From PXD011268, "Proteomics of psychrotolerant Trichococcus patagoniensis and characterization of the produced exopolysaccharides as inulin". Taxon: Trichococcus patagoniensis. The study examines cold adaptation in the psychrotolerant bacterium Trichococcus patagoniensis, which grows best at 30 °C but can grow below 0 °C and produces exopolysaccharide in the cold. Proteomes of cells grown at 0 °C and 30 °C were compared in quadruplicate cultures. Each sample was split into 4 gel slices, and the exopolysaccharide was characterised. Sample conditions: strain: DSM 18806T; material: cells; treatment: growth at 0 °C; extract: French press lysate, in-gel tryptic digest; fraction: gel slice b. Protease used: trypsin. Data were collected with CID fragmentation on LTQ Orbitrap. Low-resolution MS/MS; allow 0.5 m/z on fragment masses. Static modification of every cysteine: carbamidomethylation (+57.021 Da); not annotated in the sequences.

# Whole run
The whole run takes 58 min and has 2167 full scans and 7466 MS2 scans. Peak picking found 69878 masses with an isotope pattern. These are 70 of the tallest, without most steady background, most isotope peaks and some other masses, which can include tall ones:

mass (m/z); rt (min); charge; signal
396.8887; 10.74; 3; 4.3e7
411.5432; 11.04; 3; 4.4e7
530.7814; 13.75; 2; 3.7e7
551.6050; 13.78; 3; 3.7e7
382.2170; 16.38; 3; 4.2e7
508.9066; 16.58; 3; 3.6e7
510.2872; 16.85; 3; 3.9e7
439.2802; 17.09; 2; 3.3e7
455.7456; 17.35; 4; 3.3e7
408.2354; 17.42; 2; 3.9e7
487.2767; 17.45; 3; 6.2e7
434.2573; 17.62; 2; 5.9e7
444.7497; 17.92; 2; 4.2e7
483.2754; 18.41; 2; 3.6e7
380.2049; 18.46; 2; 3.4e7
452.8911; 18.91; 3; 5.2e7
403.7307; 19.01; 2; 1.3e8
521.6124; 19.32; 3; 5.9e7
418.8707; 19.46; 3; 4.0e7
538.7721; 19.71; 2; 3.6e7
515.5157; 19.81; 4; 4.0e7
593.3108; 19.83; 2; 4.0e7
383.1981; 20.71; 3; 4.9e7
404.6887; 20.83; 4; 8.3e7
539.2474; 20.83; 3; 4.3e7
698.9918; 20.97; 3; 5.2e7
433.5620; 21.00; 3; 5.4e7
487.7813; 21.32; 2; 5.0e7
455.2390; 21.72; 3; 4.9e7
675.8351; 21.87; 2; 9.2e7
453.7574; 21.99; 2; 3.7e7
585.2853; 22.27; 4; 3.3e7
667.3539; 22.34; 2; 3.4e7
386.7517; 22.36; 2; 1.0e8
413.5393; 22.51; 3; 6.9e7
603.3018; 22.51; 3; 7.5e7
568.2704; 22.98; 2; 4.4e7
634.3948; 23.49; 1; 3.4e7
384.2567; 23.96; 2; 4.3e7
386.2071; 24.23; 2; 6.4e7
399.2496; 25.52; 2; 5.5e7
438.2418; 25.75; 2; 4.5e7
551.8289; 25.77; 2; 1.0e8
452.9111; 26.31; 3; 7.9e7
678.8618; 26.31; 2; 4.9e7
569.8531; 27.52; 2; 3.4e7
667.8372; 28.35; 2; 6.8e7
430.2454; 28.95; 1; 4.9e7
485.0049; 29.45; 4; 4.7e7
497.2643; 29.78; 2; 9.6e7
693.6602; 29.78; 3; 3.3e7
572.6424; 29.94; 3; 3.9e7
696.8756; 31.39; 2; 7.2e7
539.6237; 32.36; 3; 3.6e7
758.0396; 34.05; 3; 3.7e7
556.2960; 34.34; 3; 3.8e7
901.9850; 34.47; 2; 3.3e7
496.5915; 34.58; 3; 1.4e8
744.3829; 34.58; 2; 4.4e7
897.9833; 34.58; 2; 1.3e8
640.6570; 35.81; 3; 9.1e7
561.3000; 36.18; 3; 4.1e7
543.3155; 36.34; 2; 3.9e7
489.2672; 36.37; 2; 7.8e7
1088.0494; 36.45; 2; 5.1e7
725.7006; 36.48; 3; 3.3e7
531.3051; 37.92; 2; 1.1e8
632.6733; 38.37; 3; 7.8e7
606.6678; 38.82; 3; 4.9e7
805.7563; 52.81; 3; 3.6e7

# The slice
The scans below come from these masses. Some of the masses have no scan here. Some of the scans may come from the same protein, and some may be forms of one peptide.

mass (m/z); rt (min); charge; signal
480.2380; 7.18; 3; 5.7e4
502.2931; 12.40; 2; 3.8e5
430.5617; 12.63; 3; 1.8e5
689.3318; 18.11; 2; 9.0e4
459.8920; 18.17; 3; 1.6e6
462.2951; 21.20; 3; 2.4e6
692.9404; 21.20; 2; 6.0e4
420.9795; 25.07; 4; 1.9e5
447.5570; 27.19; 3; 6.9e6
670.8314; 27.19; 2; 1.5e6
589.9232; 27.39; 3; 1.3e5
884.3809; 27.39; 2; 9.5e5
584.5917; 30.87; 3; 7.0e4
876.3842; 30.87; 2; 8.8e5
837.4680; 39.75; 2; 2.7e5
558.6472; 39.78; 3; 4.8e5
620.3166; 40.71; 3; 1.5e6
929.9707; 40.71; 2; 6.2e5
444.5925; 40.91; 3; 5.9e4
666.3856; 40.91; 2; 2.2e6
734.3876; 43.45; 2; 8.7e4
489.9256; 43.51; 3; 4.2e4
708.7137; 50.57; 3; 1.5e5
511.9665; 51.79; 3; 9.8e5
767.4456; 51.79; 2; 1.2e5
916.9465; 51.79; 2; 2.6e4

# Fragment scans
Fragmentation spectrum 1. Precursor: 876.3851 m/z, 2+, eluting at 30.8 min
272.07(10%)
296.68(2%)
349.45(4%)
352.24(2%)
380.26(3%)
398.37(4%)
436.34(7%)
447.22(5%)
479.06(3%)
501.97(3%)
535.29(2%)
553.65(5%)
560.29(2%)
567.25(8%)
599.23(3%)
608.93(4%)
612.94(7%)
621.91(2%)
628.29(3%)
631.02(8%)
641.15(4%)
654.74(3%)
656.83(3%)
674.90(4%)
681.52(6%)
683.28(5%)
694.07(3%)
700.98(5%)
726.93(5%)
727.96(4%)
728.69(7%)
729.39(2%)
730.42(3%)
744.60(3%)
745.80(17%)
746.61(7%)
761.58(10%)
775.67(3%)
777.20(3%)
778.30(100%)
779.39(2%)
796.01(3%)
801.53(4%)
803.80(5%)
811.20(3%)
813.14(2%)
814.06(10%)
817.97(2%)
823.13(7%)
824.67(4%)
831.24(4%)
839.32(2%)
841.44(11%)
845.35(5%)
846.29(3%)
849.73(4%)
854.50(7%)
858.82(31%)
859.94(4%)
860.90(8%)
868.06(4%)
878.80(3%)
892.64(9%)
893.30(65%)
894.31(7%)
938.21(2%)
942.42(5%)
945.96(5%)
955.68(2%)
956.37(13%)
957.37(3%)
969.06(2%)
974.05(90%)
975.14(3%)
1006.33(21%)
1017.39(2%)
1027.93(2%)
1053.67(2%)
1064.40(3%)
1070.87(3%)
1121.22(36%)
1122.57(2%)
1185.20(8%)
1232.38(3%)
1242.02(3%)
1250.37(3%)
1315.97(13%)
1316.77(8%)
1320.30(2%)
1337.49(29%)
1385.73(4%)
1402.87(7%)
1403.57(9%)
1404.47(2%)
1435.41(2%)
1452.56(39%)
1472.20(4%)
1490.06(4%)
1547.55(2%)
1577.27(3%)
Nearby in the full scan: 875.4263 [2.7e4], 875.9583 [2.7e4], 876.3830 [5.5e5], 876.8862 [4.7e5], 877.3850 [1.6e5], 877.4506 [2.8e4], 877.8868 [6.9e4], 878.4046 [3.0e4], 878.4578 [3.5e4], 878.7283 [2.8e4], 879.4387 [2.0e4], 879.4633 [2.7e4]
Best hit: WIDSEDLDPNMSSSR
Reliability: secure
Alternatives: none
Source protein: Peptide chain release factor 3 (prfC, A0A2T5IQZ9)
Fragment assignments:
436.34	y4
567.25	y5
778.30	y7
893.30	y8
1006.33	y9
1121.22	y10
1250.37	y11
1337.49	y12
1452.56	y13
974.05	b8
1403.57	b12
1232.38	y11-H2O
1547.55	y14-H2O
841.44	b7-H2O
956.37	b8-H2O
272.07	a2
779.39	y7 iso1
894.31	y8 iso1
957.37	b8-H2O iso1
975.14	b8 iso1
1404.47	b12 iso1

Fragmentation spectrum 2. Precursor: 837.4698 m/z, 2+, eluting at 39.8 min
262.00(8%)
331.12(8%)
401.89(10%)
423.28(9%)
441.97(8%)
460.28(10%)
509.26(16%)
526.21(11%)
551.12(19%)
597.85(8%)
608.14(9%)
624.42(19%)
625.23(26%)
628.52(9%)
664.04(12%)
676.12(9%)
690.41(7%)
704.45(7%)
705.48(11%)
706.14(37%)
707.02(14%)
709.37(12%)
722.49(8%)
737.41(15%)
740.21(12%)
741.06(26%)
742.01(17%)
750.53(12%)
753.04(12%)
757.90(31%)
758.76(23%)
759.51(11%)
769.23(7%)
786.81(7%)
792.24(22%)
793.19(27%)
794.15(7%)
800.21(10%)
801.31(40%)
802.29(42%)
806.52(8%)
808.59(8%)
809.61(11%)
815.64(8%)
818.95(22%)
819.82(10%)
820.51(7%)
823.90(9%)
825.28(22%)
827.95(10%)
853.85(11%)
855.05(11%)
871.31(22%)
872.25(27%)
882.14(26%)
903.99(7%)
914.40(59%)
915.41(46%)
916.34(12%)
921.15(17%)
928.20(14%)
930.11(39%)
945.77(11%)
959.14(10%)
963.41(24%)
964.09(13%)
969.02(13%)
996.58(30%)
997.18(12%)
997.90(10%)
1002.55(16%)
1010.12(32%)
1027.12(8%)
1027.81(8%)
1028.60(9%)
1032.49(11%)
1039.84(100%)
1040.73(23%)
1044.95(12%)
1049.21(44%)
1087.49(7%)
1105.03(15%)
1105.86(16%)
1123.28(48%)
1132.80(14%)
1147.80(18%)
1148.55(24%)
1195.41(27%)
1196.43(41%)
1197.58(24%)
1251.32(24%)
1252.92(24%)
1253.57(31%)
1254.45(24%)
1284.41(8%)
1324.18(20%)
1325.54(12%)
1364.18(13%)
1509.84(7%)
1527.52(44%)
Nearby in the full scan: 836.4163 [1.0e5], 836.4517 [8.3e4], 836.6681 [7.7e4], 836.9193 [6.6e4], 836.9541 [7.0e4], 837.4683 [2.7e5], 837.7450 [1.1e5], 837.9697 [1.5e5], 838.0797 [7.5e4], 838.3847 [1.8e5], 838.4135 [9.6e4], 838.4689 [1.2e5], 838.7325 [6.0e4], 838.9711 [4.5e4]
Best hit: GVQQLVQEGAIQLYK
Reliability: secure
Alternatives: none
Source protein: Peptide chain release factor 3 (prfC, A0A2T5IQZ9)
Fragment assignments:
551.12	y4
664.04	y5
792.24	y7
1049.21	y9
526.21	b5
625.23	b6
753.04	b7
882.14	b8
1010.12	b10
1123.28	b11
1251.32	b12
1527.52	b14
903.99	y8-NH3
608.14	b6-NH3
921.15	y8 or b9-H2O

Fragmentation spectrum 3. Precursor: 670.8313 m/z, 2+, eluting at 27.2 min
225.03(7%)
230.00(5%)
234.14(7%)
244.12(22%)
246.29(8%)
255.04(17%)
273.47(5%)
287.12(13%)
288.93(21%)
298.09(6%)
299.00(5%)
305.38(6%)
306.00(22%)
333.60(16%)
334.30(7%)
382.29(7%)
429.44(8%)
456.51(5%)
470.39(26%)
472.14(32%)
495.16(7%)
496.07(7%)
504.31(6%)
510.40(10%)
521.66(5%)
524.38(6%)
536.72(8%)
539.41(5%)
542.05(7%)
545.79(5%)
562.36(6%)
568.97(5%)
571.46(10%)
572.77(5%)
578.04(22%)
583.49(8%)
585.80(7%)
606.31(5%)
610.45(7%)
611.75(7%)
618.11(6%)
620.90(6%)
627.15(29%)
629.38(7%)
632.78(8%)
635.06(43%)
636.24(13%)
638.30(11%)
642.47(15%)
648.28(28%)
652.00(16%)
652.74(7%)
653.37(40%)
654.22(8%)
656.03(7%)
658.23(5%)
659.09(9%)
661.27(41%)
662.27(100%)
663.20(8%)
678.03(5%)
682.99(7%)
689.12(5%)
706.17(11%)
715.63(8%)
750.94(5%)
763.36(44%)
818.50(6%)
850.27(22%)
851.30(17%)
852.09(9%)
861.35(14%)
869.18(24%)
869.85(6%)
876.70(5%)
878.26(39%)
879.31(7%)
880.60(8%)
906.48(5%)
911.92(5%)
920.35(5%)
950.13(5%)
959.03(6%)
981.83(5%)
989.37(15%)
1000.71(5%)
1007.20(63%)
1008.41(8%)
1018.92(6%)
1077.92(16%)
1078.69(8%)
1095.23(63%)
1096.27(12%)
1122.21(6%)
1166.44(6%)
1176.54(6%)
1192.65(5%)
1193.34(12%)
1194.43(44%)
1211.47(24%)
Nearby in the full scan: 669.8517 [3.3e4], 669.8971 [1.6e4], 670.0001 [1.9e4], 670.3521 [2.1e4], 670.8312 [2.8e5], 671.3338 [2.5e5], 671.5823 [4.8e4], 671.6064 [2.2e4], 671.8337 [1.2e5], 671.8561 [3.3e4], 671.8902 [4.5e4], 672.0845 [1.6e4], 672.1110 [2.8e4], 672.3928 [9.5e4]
Best hit: WFEDKYPEVK
Reliability: secure
Alternatives: none
Source protein: Peptide chain release factor 3 (prfC, A0A2T5IQZ9)
Fragment assignments:
472.14	y4
635.06	y5
763.36	y6
878.26	y7
1007.20	y8
578.04	b4
706.17	b5
869.18	b6
1095.23	b8
1194.43	b9
618.11	y5-NH3
861.35	y7-NH3
989.37	y8-H2O
689.12	b5-NH3
306.00	a2
636.24	y5 iso1
879.31	y7 iso1
1096.27	b8 iso1

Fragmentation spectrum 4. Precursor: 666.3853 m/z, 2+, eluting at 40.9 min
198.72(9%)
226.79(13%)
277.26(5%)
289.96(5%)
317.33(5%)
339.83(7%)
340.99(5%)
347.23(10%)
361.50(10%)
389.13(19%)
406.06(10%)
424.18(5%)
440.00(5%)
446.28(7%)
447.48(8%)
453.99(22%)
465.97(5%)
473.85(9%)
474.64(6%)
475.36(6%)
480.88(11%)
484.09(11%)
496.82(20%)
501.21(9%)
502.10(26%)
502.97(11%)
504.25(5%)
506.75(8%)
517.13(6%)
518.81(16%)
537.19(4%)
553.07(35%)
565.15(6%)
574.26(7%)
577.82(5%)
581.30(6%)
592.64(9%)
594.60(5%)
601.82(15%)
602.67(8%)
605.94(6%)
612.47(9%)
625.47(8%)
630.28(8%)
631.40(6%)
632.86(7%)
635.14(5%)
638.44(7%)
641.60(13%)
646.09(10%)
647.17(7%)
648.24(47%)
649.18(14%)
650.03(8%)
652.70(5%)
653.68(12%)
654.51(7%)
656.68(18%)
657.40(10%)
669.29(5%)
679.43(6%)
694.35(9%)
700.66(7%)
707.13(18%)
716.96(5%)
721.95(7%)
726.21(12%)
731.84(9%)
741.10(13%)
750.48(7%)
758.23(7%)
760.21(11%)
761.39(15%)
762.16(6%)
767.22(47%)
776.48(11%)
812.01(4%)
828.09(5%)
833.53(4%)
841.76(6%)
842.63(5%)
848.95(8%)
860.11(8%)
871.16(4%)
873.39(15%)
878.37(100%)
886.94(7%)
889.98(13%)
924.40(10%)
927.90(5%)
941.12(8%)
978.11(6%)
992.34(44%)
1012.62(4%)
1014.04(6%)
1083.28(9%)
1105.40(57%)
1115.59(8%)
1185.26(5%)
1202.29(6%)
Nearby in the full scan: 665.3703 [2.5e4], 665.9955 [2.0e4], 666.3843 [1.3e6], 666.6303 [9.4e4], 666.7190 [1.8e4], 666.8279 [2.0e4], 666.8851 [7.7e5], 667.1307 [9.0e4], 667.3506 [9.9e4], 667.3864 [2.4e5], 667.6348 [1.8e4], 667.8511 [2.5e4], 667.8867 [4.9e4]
Best hit: LLINPDFTASLK
Reliability: secure
Alternatives: none
Source protein: PTS system D-fructose-specific IIA component (F1P-forming) (Frc family) /PTS system D-fructose-specific IIB component (F1P-forming) (Frc family) /PTS system D-fructose-specific IIC component (F1P-f... (C8U37_1321, A0A2T5I8B6)
Fragment assignments:
347.23	y3
878.37	y8
992.34	y9
496.82	y9(2+)
1105.40	y10
553.07	y10(2+)
226.79	b2
453.99	b4
502.10	y5-NH3
648.24	b6-H2O
657.40	precursor-H2O(2+)
502.97	y5-NH3 iso1

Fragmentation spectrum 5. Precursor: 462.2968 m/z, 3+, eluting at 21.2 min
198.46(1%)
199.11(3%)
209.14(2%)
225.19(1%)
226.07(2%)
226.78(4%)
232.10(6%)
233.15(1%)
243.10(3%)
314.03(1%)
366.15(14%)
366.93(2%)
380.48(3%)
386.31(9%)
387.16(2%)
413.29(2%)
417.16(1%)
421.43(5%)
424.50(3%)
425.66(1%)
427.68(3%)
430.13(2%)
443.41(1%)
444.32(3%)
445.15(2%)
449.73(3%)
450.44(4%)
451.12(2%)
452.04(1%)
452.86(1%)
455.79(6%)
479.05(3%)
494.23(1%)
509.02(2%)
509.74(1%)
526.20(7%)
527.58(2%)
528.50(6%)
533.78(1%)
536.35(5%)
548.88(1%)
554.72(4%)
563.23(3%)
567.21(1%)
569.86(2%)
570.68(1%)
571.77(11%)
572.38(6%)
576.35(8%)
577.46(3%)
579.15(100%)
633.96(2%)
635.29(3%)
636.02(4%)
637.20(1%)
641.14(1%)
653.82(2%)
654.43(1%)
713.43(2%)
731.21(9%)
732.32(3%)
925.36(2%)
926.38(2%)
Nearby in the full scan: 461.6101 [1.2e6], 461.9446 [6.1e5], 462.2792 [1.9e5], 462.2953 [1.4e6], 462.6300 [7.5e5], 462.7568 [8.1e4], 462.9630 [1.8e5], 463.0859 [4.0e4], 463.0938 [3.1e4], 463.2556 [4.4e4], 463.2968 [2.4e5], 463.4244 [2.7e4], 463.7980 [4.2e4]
Best hit: NKAVIKPAVVFAK
Reliability: secure
Alternatives: none
Source protein: PTS system D-fructose-specific IIA component (F1P-forming) (Frc family) /PTS system D-fructose-specific IIB component (F1P-forming) (Frc family) /PTS system D-fructose-specific IIC component (F1P-f... (C8U37_1321, A0A2T5I8B6)
Fragment assignments:
731.21	y7
366.15	y7(2+)
536.35	y10(2+)
571.77	y11(2+)
636.02	y12(2+)
243.10	b2
413.29	b4
526.20	b5
576.35	b11-NH3(2+)
732.32	y7 iso1

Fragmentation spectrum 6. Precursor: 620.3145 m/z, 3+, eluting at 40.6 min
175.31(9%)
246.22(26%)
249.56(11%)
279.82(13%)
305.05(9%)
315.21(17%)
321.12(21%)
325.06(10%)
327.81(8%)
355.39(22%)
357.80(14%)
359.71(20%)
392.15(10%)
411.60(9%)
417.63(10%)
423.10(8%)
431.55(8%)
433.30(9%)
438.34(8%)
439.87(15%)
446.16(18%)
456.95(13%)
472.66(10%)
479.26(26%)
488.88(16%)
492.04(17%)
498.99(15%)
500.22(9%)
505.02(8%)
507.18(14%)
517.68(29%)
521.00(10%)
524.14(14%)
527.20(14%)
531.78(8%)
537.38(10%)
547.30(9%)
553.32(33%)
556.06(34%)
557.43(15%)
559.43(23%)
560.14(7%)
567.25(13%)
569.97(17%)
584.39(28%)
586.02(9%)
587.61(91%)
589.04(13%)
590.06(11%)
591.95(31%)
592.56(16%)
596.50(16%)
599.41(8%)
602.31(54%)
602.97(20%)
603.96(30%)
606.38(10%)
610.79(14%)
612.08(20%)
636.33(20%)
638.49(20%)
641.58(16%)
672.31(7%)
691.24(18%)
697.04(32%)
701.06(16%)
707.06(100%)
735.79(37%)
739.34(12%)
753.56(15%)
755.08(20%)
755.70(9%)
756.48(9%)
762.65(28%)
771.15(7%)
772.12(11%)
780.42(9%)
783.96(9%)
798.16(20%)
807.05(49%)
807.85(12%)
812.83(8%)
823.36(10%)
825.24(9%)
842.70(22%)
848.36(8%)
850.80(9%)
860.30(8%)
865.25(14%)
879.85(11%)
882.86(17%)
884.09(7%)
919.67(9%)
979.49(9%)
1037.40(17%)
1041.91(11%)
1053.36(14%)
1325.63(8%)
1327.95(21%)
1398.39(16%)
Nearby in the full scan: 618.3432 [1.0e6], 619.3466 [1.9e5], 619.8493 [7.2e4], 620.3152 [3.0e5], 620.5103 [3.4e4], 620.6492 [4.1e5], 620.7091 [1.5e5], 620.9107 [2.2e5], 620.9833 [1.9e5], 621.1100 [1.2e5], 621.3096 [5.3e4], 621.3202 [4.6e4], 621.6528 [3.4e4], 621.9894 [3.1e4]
Best hit: AQTPEEVQGLFAAAEAAR
Reliability: probable
Alternatives: none
Source protein: PTS system D-fructose-specific IIA component (F1P-forming) (Frc family) /PTS system D-fructose-specific IIB component (F1P-forming) (Frc family) /PTS system D-fructose-specific IIC component (F1P-f... (C8U37_1321, A0A2T5I8B6)
Fragment assignments:
175.31	y1
246.22	y2
446.16	y4
919.67	y9
488.88	y10(2+)
602.31	y12(2+)
527.20	b5
636.33	b12(2+)
672.31	b13(2+)
707.06	b14(2+)
772.12	b15(2+)
771.15	y15-H2O(2+)
591.95	b11-H2O(2+)

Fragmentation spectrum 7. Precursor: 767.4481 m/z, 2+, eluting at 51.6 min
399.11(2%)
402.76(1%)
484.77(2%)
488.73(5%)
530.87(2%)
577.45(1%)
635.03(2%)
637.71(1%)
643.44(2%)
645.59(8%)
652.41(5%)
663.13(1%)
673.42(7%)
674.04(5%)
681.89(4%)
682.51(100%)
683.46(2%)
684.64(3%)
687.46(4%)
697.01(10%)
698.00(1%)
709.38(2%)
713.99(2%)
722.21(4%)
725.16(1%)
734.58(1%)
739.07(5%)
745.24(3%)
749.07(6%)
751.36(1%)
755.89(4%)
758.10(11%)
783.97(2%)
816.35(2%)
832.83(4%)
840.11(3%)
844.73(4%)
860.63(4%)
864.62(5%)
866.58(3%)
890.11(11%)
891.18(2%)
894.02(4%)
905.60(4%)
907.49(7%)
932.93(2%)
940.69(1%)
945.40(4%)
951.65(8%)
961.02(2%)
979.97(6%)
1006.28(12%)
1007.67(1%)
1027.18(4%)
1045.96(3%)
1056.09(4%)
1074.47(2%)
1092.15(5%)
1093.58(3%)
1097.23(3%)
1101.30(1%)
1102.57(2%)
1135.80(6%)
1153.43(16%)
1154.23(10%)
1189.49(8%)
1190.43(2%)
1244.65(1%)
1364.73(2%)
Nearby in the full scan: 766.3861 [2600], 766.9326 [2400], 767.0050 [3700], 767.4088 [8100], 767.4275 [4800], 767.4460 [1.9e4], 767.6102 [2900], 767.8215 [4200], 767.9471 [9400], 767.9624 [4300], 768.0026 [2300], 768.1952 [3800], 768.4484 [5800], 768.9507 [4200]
Best hit: GIPIFTFINKLDR
Reliability: secure
Alternatives: none
Source protein: Peptide chain release factor 3 (prfC, A0A2T5IQZ9)
Fragment assignments:
1006.28	y8
1153.43	y9
682.51	y11(2+)
1154.23	y9 iso1

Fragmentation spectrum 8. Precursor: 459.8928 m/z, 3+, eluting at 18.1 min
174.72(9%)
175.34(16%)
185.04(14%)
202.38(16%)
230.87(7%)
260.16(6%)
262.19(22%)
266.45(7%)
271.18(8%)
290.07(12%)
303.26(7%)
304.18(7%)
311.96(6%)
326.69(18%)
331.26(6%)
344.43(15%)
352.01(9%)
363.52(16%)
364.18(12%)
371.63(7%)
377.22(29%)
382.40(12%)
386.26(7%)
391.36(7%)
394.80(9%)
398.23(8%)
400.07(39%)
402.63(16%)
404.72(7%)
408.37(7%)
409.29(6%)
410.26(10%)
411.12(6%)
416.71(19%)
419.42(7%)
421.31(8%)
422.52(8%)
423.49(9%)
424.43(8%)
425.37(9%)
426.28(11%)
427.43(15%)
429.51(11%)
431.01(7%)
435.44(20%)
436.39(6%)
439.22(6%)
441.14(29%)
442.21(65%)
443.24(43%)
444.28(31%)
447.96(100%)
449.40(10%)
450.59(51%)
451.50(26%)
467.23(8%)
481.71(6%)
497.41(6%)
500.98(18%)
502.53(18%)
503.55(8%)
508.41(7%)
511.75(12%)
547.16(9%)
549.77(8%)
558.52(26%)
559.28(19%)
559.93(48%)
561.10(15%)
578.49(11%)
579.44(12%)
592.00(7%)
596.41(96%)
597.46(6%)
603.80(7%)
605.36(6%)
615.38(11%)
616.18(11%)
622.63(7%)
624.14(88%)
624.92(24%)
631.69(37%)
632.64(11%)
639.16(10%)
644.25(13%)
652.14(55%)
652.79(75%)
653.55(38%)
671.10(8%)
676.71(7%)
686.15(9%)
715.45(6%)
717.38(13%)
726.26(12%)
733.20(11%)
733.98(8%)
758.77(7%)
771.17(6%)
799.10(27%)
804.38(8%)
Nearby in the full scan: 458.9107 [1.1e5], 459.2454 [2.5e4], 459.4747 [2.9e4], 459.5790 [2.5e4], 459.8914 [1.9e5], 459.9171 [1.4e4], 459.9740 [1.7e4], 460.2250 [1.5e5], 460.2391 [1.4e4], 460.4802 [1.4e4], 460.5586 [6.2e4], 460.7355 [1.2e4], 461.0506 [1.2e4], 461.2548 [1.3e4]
Best hit: LAHTTQFMADSR
Reliability: secure
Alternatives: none
Source protein: Peptide chain release factor 3 (prfC, A0A2T5IQZ9)
Fragment assignments:
262.19	y2
377.22	y3
447.96	y4
726.26	y6
363.52	y6(2+)
185.04	b2
652.14	b6
326.69	b6(2+)
400.07	b7(2+)

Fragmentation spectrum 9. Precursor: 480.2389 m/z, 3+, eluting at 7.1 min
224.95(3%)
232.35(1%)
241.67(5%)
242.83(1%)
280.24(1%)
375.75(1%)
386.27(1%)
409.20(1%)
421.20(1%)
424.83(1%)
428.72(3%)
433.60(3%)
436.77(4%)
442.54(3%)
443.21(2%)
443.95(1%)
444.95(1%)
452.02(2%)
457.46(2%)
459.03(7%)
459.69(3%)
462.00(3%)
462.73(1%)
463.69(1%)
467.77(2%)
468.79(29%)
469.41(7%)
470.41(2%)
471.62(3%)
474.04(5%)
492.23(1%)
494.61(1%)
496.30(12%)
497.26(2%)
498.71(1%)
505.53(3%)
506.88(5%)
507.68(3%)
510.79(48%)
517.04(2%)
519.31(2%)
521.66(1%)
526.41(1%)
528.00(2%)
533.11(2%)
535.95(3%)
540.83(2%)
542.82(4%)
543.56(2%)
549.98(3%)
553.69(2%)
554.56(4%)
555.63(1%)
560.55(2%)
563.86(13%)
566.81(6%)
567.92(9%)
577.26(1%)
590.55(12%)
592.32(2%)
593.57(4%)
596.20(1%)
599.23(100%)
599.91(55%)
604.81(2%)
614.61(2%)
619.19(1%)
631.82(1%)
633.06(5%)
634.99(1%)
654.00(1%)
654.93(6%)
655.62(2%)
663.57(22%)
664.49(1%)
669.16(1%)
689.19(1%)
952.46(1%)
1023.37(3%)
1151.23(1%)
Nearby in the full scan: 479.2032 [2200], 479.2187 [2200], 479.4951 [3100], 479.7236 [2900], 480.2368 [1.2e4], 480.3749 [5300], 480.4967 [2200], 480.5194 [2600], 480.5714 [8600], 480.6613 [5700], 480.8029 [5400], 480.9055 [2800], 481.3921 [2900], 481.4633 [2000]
Best hit: IQANM(+15.99)NPAHRDR
Reliability: secure
Alternatives: none
Source protein: Peptide chain release factor 3 (prfC, A0A2T5IQZ9)
Fragment assignments:
506.88	y8(2+)
563.86	y9(2+)
599.23	y10(2+)
663.57	y11(2+)
428.72	b8(2+)
633.06	b11(2+)
590.55	y10-H2O(2+)

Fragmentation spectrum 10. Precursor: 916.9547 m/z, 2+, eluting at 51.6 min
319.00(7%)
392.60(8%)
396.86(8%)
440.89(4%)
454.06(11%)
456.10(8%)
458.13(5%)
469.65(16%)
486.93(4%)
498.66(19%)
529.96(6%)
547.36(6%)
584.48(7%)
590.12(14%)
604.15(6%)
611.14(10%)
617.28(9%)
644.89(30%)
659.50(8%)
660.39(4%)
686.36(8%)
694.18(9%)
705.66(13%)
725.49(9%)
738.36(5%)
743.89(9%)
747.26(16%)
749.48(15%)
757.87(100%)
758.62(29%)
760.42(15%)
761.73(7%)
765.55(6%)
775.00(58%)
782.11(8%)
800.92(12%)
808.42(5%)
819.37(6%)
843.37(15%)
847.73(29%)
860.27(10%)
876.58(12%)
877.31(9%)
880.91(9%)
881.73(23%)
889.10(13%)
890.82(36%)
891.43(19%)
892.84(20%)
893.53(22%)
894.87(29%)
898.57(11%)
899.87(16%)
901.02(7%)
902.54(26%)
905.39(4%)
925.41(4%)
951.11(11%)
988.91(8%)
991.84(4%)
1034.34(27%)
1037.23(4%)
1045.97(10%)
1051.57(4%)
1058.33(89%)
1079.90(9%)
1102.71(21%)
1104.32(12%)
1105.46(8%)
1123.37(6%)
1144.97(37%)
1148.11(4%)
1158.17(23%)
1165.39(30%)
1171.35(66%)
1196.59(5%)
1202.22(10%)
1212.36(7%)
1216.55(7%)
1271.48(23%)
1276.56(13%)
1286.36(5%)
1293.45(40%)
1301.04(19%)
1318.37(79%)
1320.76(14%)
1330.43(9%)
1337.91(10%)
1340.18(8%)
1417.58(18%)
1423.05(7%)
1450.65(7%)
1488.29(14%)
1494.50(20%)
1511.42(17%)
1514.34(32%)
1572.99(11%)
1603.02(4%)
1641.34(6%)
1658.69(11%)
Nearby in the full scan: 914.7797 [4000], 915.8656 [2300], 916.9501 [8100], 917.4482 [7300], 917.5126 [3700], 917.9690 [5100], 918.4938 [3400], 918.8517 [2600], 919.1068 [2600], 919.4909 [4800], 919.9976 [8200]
Best hit: FGNPVFLFENQFAM(+15.99)R
Reliability: secure
Alternatives: none
Source protein: Peptide chain release factor 3 (prfC, A0A2T5IQZ9)
Fragment assignments:
782.11	y6
456.10	y7(2+)
1058.33	y8
1171.35	y9
1318.37	y10
1417.58	y11
757.87	y12(2+)
843.37	y14(2+)
319.00	b3
1165.39	b10
1293.45	b11
1511.42	b13
1658.69	b14
905.39	b8-NH3
1034.34	b9-NH3
1494.50	b13-NH3
747.26	a7

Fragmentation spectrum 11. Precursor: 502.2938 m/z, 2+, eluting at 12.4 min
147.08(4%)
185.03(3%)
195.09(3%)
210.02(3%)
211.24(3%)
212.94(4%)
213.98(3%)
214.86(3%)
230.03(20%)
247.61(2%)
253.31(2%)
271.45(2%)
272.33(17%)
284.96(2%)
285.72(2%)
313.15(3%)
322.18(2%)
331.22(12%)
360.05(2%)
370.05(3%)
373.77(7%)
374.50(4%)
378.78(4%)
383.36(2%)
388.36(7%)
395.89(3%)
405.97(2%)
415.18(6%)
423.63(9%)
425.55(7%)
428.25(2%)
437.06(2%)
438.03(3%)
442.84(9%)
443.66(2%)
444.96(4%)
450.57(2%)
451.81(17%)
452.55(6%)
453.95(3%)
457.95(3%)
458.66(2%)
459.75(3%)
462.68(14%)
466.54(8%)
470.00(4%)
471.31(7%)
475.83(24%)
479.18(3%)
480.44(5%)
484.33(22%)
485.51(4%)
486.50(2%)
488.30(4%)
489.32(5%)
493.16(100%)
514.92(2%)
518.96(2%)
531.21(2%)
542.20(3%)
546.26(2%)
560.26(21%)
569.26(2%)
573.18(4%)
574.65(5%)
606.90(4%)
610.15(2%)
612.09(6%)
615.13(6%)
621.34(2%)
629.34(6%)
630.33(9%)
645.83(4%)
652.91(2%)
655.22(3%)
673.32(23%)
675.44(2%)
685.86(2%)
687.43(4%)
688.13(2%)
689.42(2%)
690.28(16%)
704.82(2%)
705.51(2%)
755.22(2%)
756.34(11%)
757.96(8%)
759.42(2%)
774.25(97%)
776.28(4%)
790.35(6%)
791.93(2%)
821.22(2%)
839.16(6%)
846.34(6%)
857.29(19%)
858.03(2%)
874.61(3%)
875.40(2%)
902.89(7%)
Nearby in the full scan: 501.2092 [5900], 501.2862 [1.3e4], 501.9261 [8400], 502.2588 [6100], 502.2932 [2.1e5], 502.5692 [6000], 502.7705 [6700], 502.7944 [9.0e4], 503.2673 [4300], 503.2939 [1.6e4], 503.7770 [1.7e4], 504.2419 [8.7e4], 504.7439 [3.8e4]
Best hit: TQTLADKVK
Reliability: secure
Alternatives: none
Source protein: Peptide chain release factor 3 (prfC, A0A2T5IQZ9)
Fragment assignments:
147.08	y1
489.32	y4
560.26	y5
673.32	y6
774.25	y7
451.81	y8(2+)
230.03	b2
331.22	b3
630.33	b6
857.29	b8
471.31	y4-H2O
756.34	y7-H2O
442.84	y8-H2O(2+)
212.94	b2-NH3
313.15	b3-H2O
493.16	precursor-H2O(2+)

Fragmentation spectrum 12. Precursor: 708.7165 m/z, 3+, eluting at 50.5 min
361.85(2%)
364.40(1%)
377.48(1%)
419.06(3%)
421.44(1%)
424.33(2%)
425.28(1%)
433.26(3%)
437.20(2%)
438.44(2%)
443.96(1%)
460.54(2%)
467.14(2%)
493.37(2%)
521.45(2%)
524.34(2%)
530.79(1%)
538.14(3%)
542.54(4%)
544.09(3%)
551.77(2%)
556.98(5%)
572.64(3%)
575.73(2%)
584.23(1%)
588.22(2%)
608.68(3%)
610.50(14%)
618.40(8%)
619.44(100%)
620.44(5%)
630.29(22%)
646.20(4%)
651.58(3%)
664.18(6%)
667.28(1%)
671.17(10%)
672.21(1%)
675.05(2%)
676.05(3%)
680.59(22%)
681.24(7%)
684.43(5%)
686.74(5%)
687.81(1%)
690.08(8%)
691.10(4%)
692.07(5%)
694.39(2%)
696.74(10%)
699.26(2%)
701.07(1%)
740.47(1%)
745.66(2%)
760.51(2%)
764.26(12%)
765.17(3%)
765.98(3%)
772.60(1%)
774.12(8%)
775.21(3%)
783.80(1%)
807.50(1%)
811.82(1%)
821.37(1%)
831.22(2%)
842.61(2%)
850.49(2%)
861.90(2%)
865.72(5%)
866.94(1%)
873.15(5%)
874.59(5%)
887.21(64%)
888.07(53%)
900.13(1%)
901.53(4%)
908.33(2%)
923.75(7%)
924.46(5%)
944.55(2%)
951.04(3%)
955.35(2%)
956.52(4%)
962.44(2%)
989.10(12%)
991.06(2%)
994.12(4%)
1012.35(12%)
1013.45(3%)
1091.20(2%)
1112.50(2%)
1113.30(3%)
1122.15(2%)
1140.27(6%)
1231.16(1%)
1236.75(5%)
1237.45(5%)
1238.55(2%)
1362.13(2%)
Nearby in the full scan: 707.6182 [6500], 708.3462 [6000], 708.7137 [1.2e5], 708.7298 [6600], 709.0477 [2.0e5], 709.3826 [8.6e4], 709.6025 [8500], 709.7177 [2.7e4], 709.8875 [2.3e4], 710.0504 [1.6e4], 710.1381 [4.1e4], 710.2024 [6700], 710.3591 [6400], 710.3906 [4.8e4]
Best hit: KGLQFEALPQFTPELFMK
Reliability: secure
Alternatives: none
Source protein: Peptide chain release factor 3 (prfC, A0A2T5IQZ9)
Fragment assignments:
538.14	y4
764.26	y6
1012.35	y8
1140.27	y9
1237.45	y10
619.44	y10(2+)
774.12	b7
887.21	b8
630.29	b11(2+)
680.59	b12(2+)
610.50	y10-H2O(2+) or y10-NH3(2+)
989.10	b17(2+) or y17-H2O(2+)
765.17	y6 iso1
775.21	b7 iso1
1013.45	y8 iso1
1238.55	y10 iso1

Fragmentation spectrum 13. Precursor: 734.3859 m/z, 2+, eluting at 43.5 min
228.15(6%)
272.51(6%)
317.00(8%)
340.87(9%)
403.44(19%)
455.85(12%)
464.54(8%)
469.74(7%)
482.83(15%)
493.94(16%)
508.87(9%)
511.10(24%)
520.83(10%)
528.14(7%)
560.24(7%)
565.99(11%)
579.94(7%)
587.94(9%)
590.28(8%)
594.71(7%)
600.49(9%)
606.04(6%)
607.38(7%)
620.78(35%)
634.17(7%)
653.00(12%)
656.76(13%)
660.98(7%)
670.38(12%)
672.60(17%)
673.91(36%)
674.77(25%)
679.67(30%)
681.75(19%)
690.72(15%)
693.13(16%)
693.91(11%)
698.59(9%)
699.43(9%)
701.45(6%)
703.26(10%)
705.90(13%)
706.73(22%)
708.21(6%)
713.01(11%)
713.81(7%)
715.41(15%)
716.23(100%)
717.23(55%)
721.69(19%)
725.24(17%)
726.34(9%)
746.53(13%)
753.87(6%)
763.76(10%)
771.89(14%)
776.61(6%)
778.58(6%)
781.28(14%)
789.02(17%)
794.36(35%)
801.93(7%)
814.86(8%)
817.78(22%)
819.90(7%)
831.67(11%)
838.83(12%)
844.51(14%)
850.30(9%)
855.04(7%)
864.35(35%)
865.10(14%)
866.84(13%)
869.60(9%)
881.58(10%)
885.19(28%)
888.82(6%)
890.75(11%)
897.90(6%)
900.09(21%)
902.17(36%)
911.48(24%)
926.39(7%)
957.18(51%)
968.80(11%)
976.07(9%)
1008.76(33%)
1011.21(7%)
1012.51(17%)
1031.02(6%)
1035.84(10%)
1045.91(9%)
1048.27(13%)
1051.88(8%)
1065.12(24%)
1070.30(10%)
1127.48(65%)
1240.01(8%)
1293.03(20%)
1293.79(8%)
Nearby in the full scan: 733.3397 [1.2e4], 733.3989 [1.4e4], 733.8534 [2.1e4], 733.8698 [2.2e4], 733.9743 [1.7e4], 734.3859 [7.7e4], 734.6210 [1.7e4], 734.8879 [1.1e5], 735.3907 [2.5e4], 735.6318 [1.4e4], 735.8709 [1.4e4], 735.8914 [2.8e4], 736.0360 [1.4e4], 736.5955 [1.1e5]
Best hit: NLLGLYDIYNNR
Reliability: secure
Alternatives: none
Source protein: Peptide chain release factor 3 (prfC, A0A2T5IQZ9)
Fragment assignments:
565.99	y4
794.36	y6
957.18	y7
1070.30	y8
1127.48	y9
620.78	y10(2+)
228.15	b2
511.10	b5
902.17	b8
725.24	precursor-H2O(2+)

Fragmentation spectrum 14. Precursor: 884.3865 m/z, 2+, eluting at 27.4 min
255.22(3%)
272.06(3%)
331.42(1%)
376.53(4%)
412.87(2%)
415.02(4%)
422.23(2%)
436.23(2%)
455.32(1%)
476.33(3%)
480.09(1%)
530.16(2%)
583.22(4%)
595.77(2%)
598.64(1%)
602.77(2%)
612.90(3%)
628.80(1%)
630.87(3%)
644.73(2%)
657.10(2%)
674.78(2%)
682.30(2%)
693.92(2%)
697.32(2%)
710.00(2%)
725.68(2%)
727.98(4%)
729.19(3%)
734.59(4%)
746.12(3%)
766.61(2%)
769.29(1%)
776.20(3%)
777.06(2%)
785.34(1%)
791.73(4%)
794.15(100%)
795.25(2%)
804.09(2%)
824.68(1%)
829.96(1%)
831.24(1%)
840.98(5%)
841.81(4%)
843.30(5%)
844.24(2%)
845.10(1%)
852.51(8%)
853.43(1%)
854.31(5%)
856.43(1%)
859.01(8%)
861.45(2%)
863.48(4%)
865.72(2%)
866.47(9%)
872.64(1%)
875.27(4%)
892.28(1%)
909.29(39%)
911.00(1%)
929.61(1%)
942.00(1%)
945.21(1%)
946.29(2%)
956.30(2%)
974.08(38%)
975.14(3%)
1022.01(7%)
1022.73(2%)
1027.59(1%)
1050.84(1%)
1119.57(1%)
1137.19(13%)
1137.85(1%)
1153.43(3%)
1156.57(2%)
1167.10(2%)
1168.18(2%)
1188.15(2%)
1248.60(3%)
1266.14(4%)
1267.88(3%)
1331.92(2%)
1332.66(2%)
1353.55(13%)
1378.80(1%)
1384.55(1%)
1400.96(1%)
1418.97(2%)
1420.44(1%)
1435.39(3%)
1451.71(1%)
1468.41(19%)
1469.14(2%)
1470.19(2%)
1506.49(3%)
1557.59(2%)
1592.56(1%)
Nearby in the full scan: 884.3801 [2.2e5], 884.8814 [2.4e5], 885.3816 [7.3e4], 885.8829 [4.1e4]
Relative to scan 1, this peptide measures about 16.00 Da heavier. The peaks in common include that scan's b8. Moved by the same mass: that scan's y5 to 583.22, y7 to 794.15, y8 to 909.29, y10 to 1137.19, y12 to 1353.55.
Best hit: WIDSEDLDPNM(+15.99)SSSR
Reliability: secure
Alternatives: none
Source protein: Peptide chain release factor 3 (prfC, A0A2T5IQZ9)
Fragment assignments:
583.22	y5
697.32	y6
794.15	y7
909.29	y8
1137.19	y10
1353.55	y12
1468.41	y13
734.59	y13(2+)
415.02	b3
746.12	b6
859.01	b7
974.08	b8
1506.49	b13
776.20	y7-H2O
612.90	b5-H2O
727.98	b6-H2O
272.06	a2
875.27	precursor-H2O(2+)
777.06	y7-H2O iso1
795.25	y7 iso1
975.14	b8 iso1

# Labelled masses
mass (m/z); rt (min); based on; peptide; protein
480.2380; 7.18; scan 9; IQANM(+15.99)NPAHRDR; prfC
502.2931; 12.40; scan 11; TQTLADKVK; prfC
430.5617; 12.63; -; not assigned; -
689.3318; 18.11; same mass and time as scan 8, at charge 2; LAHTTQFMADSR; prfC
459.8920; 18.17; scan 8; LAHTTQFMADSR; prfC
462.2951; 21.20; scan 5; NKAVIKPAVVFAK; PTS system D-fructose-specific IIA component (F1P-forming) (Frc family) /PTS system D-fructose-specific IIB component (F1P-forming) (Frc family) /PTS system D-fructose-specific IIC component (F1P-f... (A0A2T5I8B6)
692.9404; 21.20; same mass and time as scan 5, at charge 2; NKAVIKPAVVFAK; PTS system D-fructose-specific IIA component (F1P-forming) (Frc family) /PTS system D-fructose-specific IIB component (F1P-forming) (Frc family) /PTS system D-fructose-specific IIC component (F1P-f... (A0A2T5I8B6)
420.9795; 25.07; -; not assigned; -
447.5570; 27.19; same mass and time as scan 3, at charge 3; WFEDKYPEVK; prfC
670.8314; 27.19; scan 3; WFEDKYPEVK; prfC
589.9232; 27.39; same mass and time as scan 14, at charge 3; WIDSEDLDPNM(+15.99)SSSR; prfC
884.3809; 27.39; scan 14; WIDSEDLDPNM(+15.99)SSSR; prfC
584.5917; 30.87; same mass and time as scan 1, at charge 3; WIDSEDLDPNMSSSR; prfC
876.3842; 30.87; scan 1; WIDSEDLDPNMSSSR; prfC
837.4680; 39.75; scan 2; GVQQLVQEGAIQLYK; prfC
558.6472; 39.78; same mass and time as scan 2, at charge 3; GVQQLVQEGAIQLYK; prfC
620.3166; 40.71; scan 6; AQTPEEVQGLFAAAEAAR; PTS system D-fructose-specific IIA component (F1P-forming) (Frc family) /PTS system D-fructose-specific IIB component (F1P-forming) (Frc family) /PTS system D-fructose-specific IIC component (F1P-f... (A0A2T5I8B6)
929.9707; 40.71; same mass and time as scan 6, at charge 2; AQTPEEVQGLFAAAEAAR; PTS system D-fructose-specific IIA component (F1P-forming) (Frc family) /PTS system D-fructose-specific IIB component (F1P-forming) (Frc family) /PTS system D-fructose-specific IIC component (F1P-f... (A0A2T5I8B6)
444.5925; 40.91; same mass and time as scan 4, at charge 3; LLINPDFTASLK; PTS system D-fructose-specific IIA component (F1P-forming) (Frc family) /PTS system D-fructose-specific IIB component (F1P-forming) (Frc family) /PTS system D-fructose-specific IIC component (F1P-f... (A0A2T5I8B6)
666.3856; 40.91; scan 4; LLINPDFTASLK; PTS system D-fructose-specific IIA component (F1P-forming) (Frc family) /PTS system D-fructose-specific IIB component (F1P-forming) (Frc family) /PTS system D-fructose-specific IIC component (F1P-f... (A0A2T5I8B6)
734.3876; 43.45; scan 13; NLLGLYDIYNNR; prfC
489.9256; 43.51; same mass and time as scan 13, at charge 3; NLLGLYDIYNNR; prfC
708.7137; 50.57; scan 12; KGLQFEALPQFTPELFMK; prfC
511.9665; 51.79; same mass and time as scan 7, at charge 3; GIPIFTFINKLDR; prfC
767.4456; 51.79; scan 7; GIPIFTFINKLDR; prfC
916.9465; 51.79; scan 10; FGNPVFLFENQFAM(+15.99)R; prfC

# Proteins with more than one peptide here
- Scans 1, 2, 3, 7, 8, 9, 10, 11, 12, 13 and 14: 10 peptides of Peptide chain release factor 3 (prfC, A0A2T5IQZ9). These scans cover residues 2-10, 133-145, 177-188, 303-314, 342-353, 384-401, 416-430, 474-488 and 496-520 of its 525 residues.
- Scans 4, 5 and 6: 3 peptides of PTS system D-fructose-specific IIA component (F1P-forming) (Frc family) /PTS system D-fructose-specific IIB component (F1P-forming) (Frc family) /PTS system D-fructose-specific IIC component (F1P-f... (C8U37_1321, A0A2T5I8B6). These scans cover residues 70-82, 123-134 and 136-153 of its 633 residues.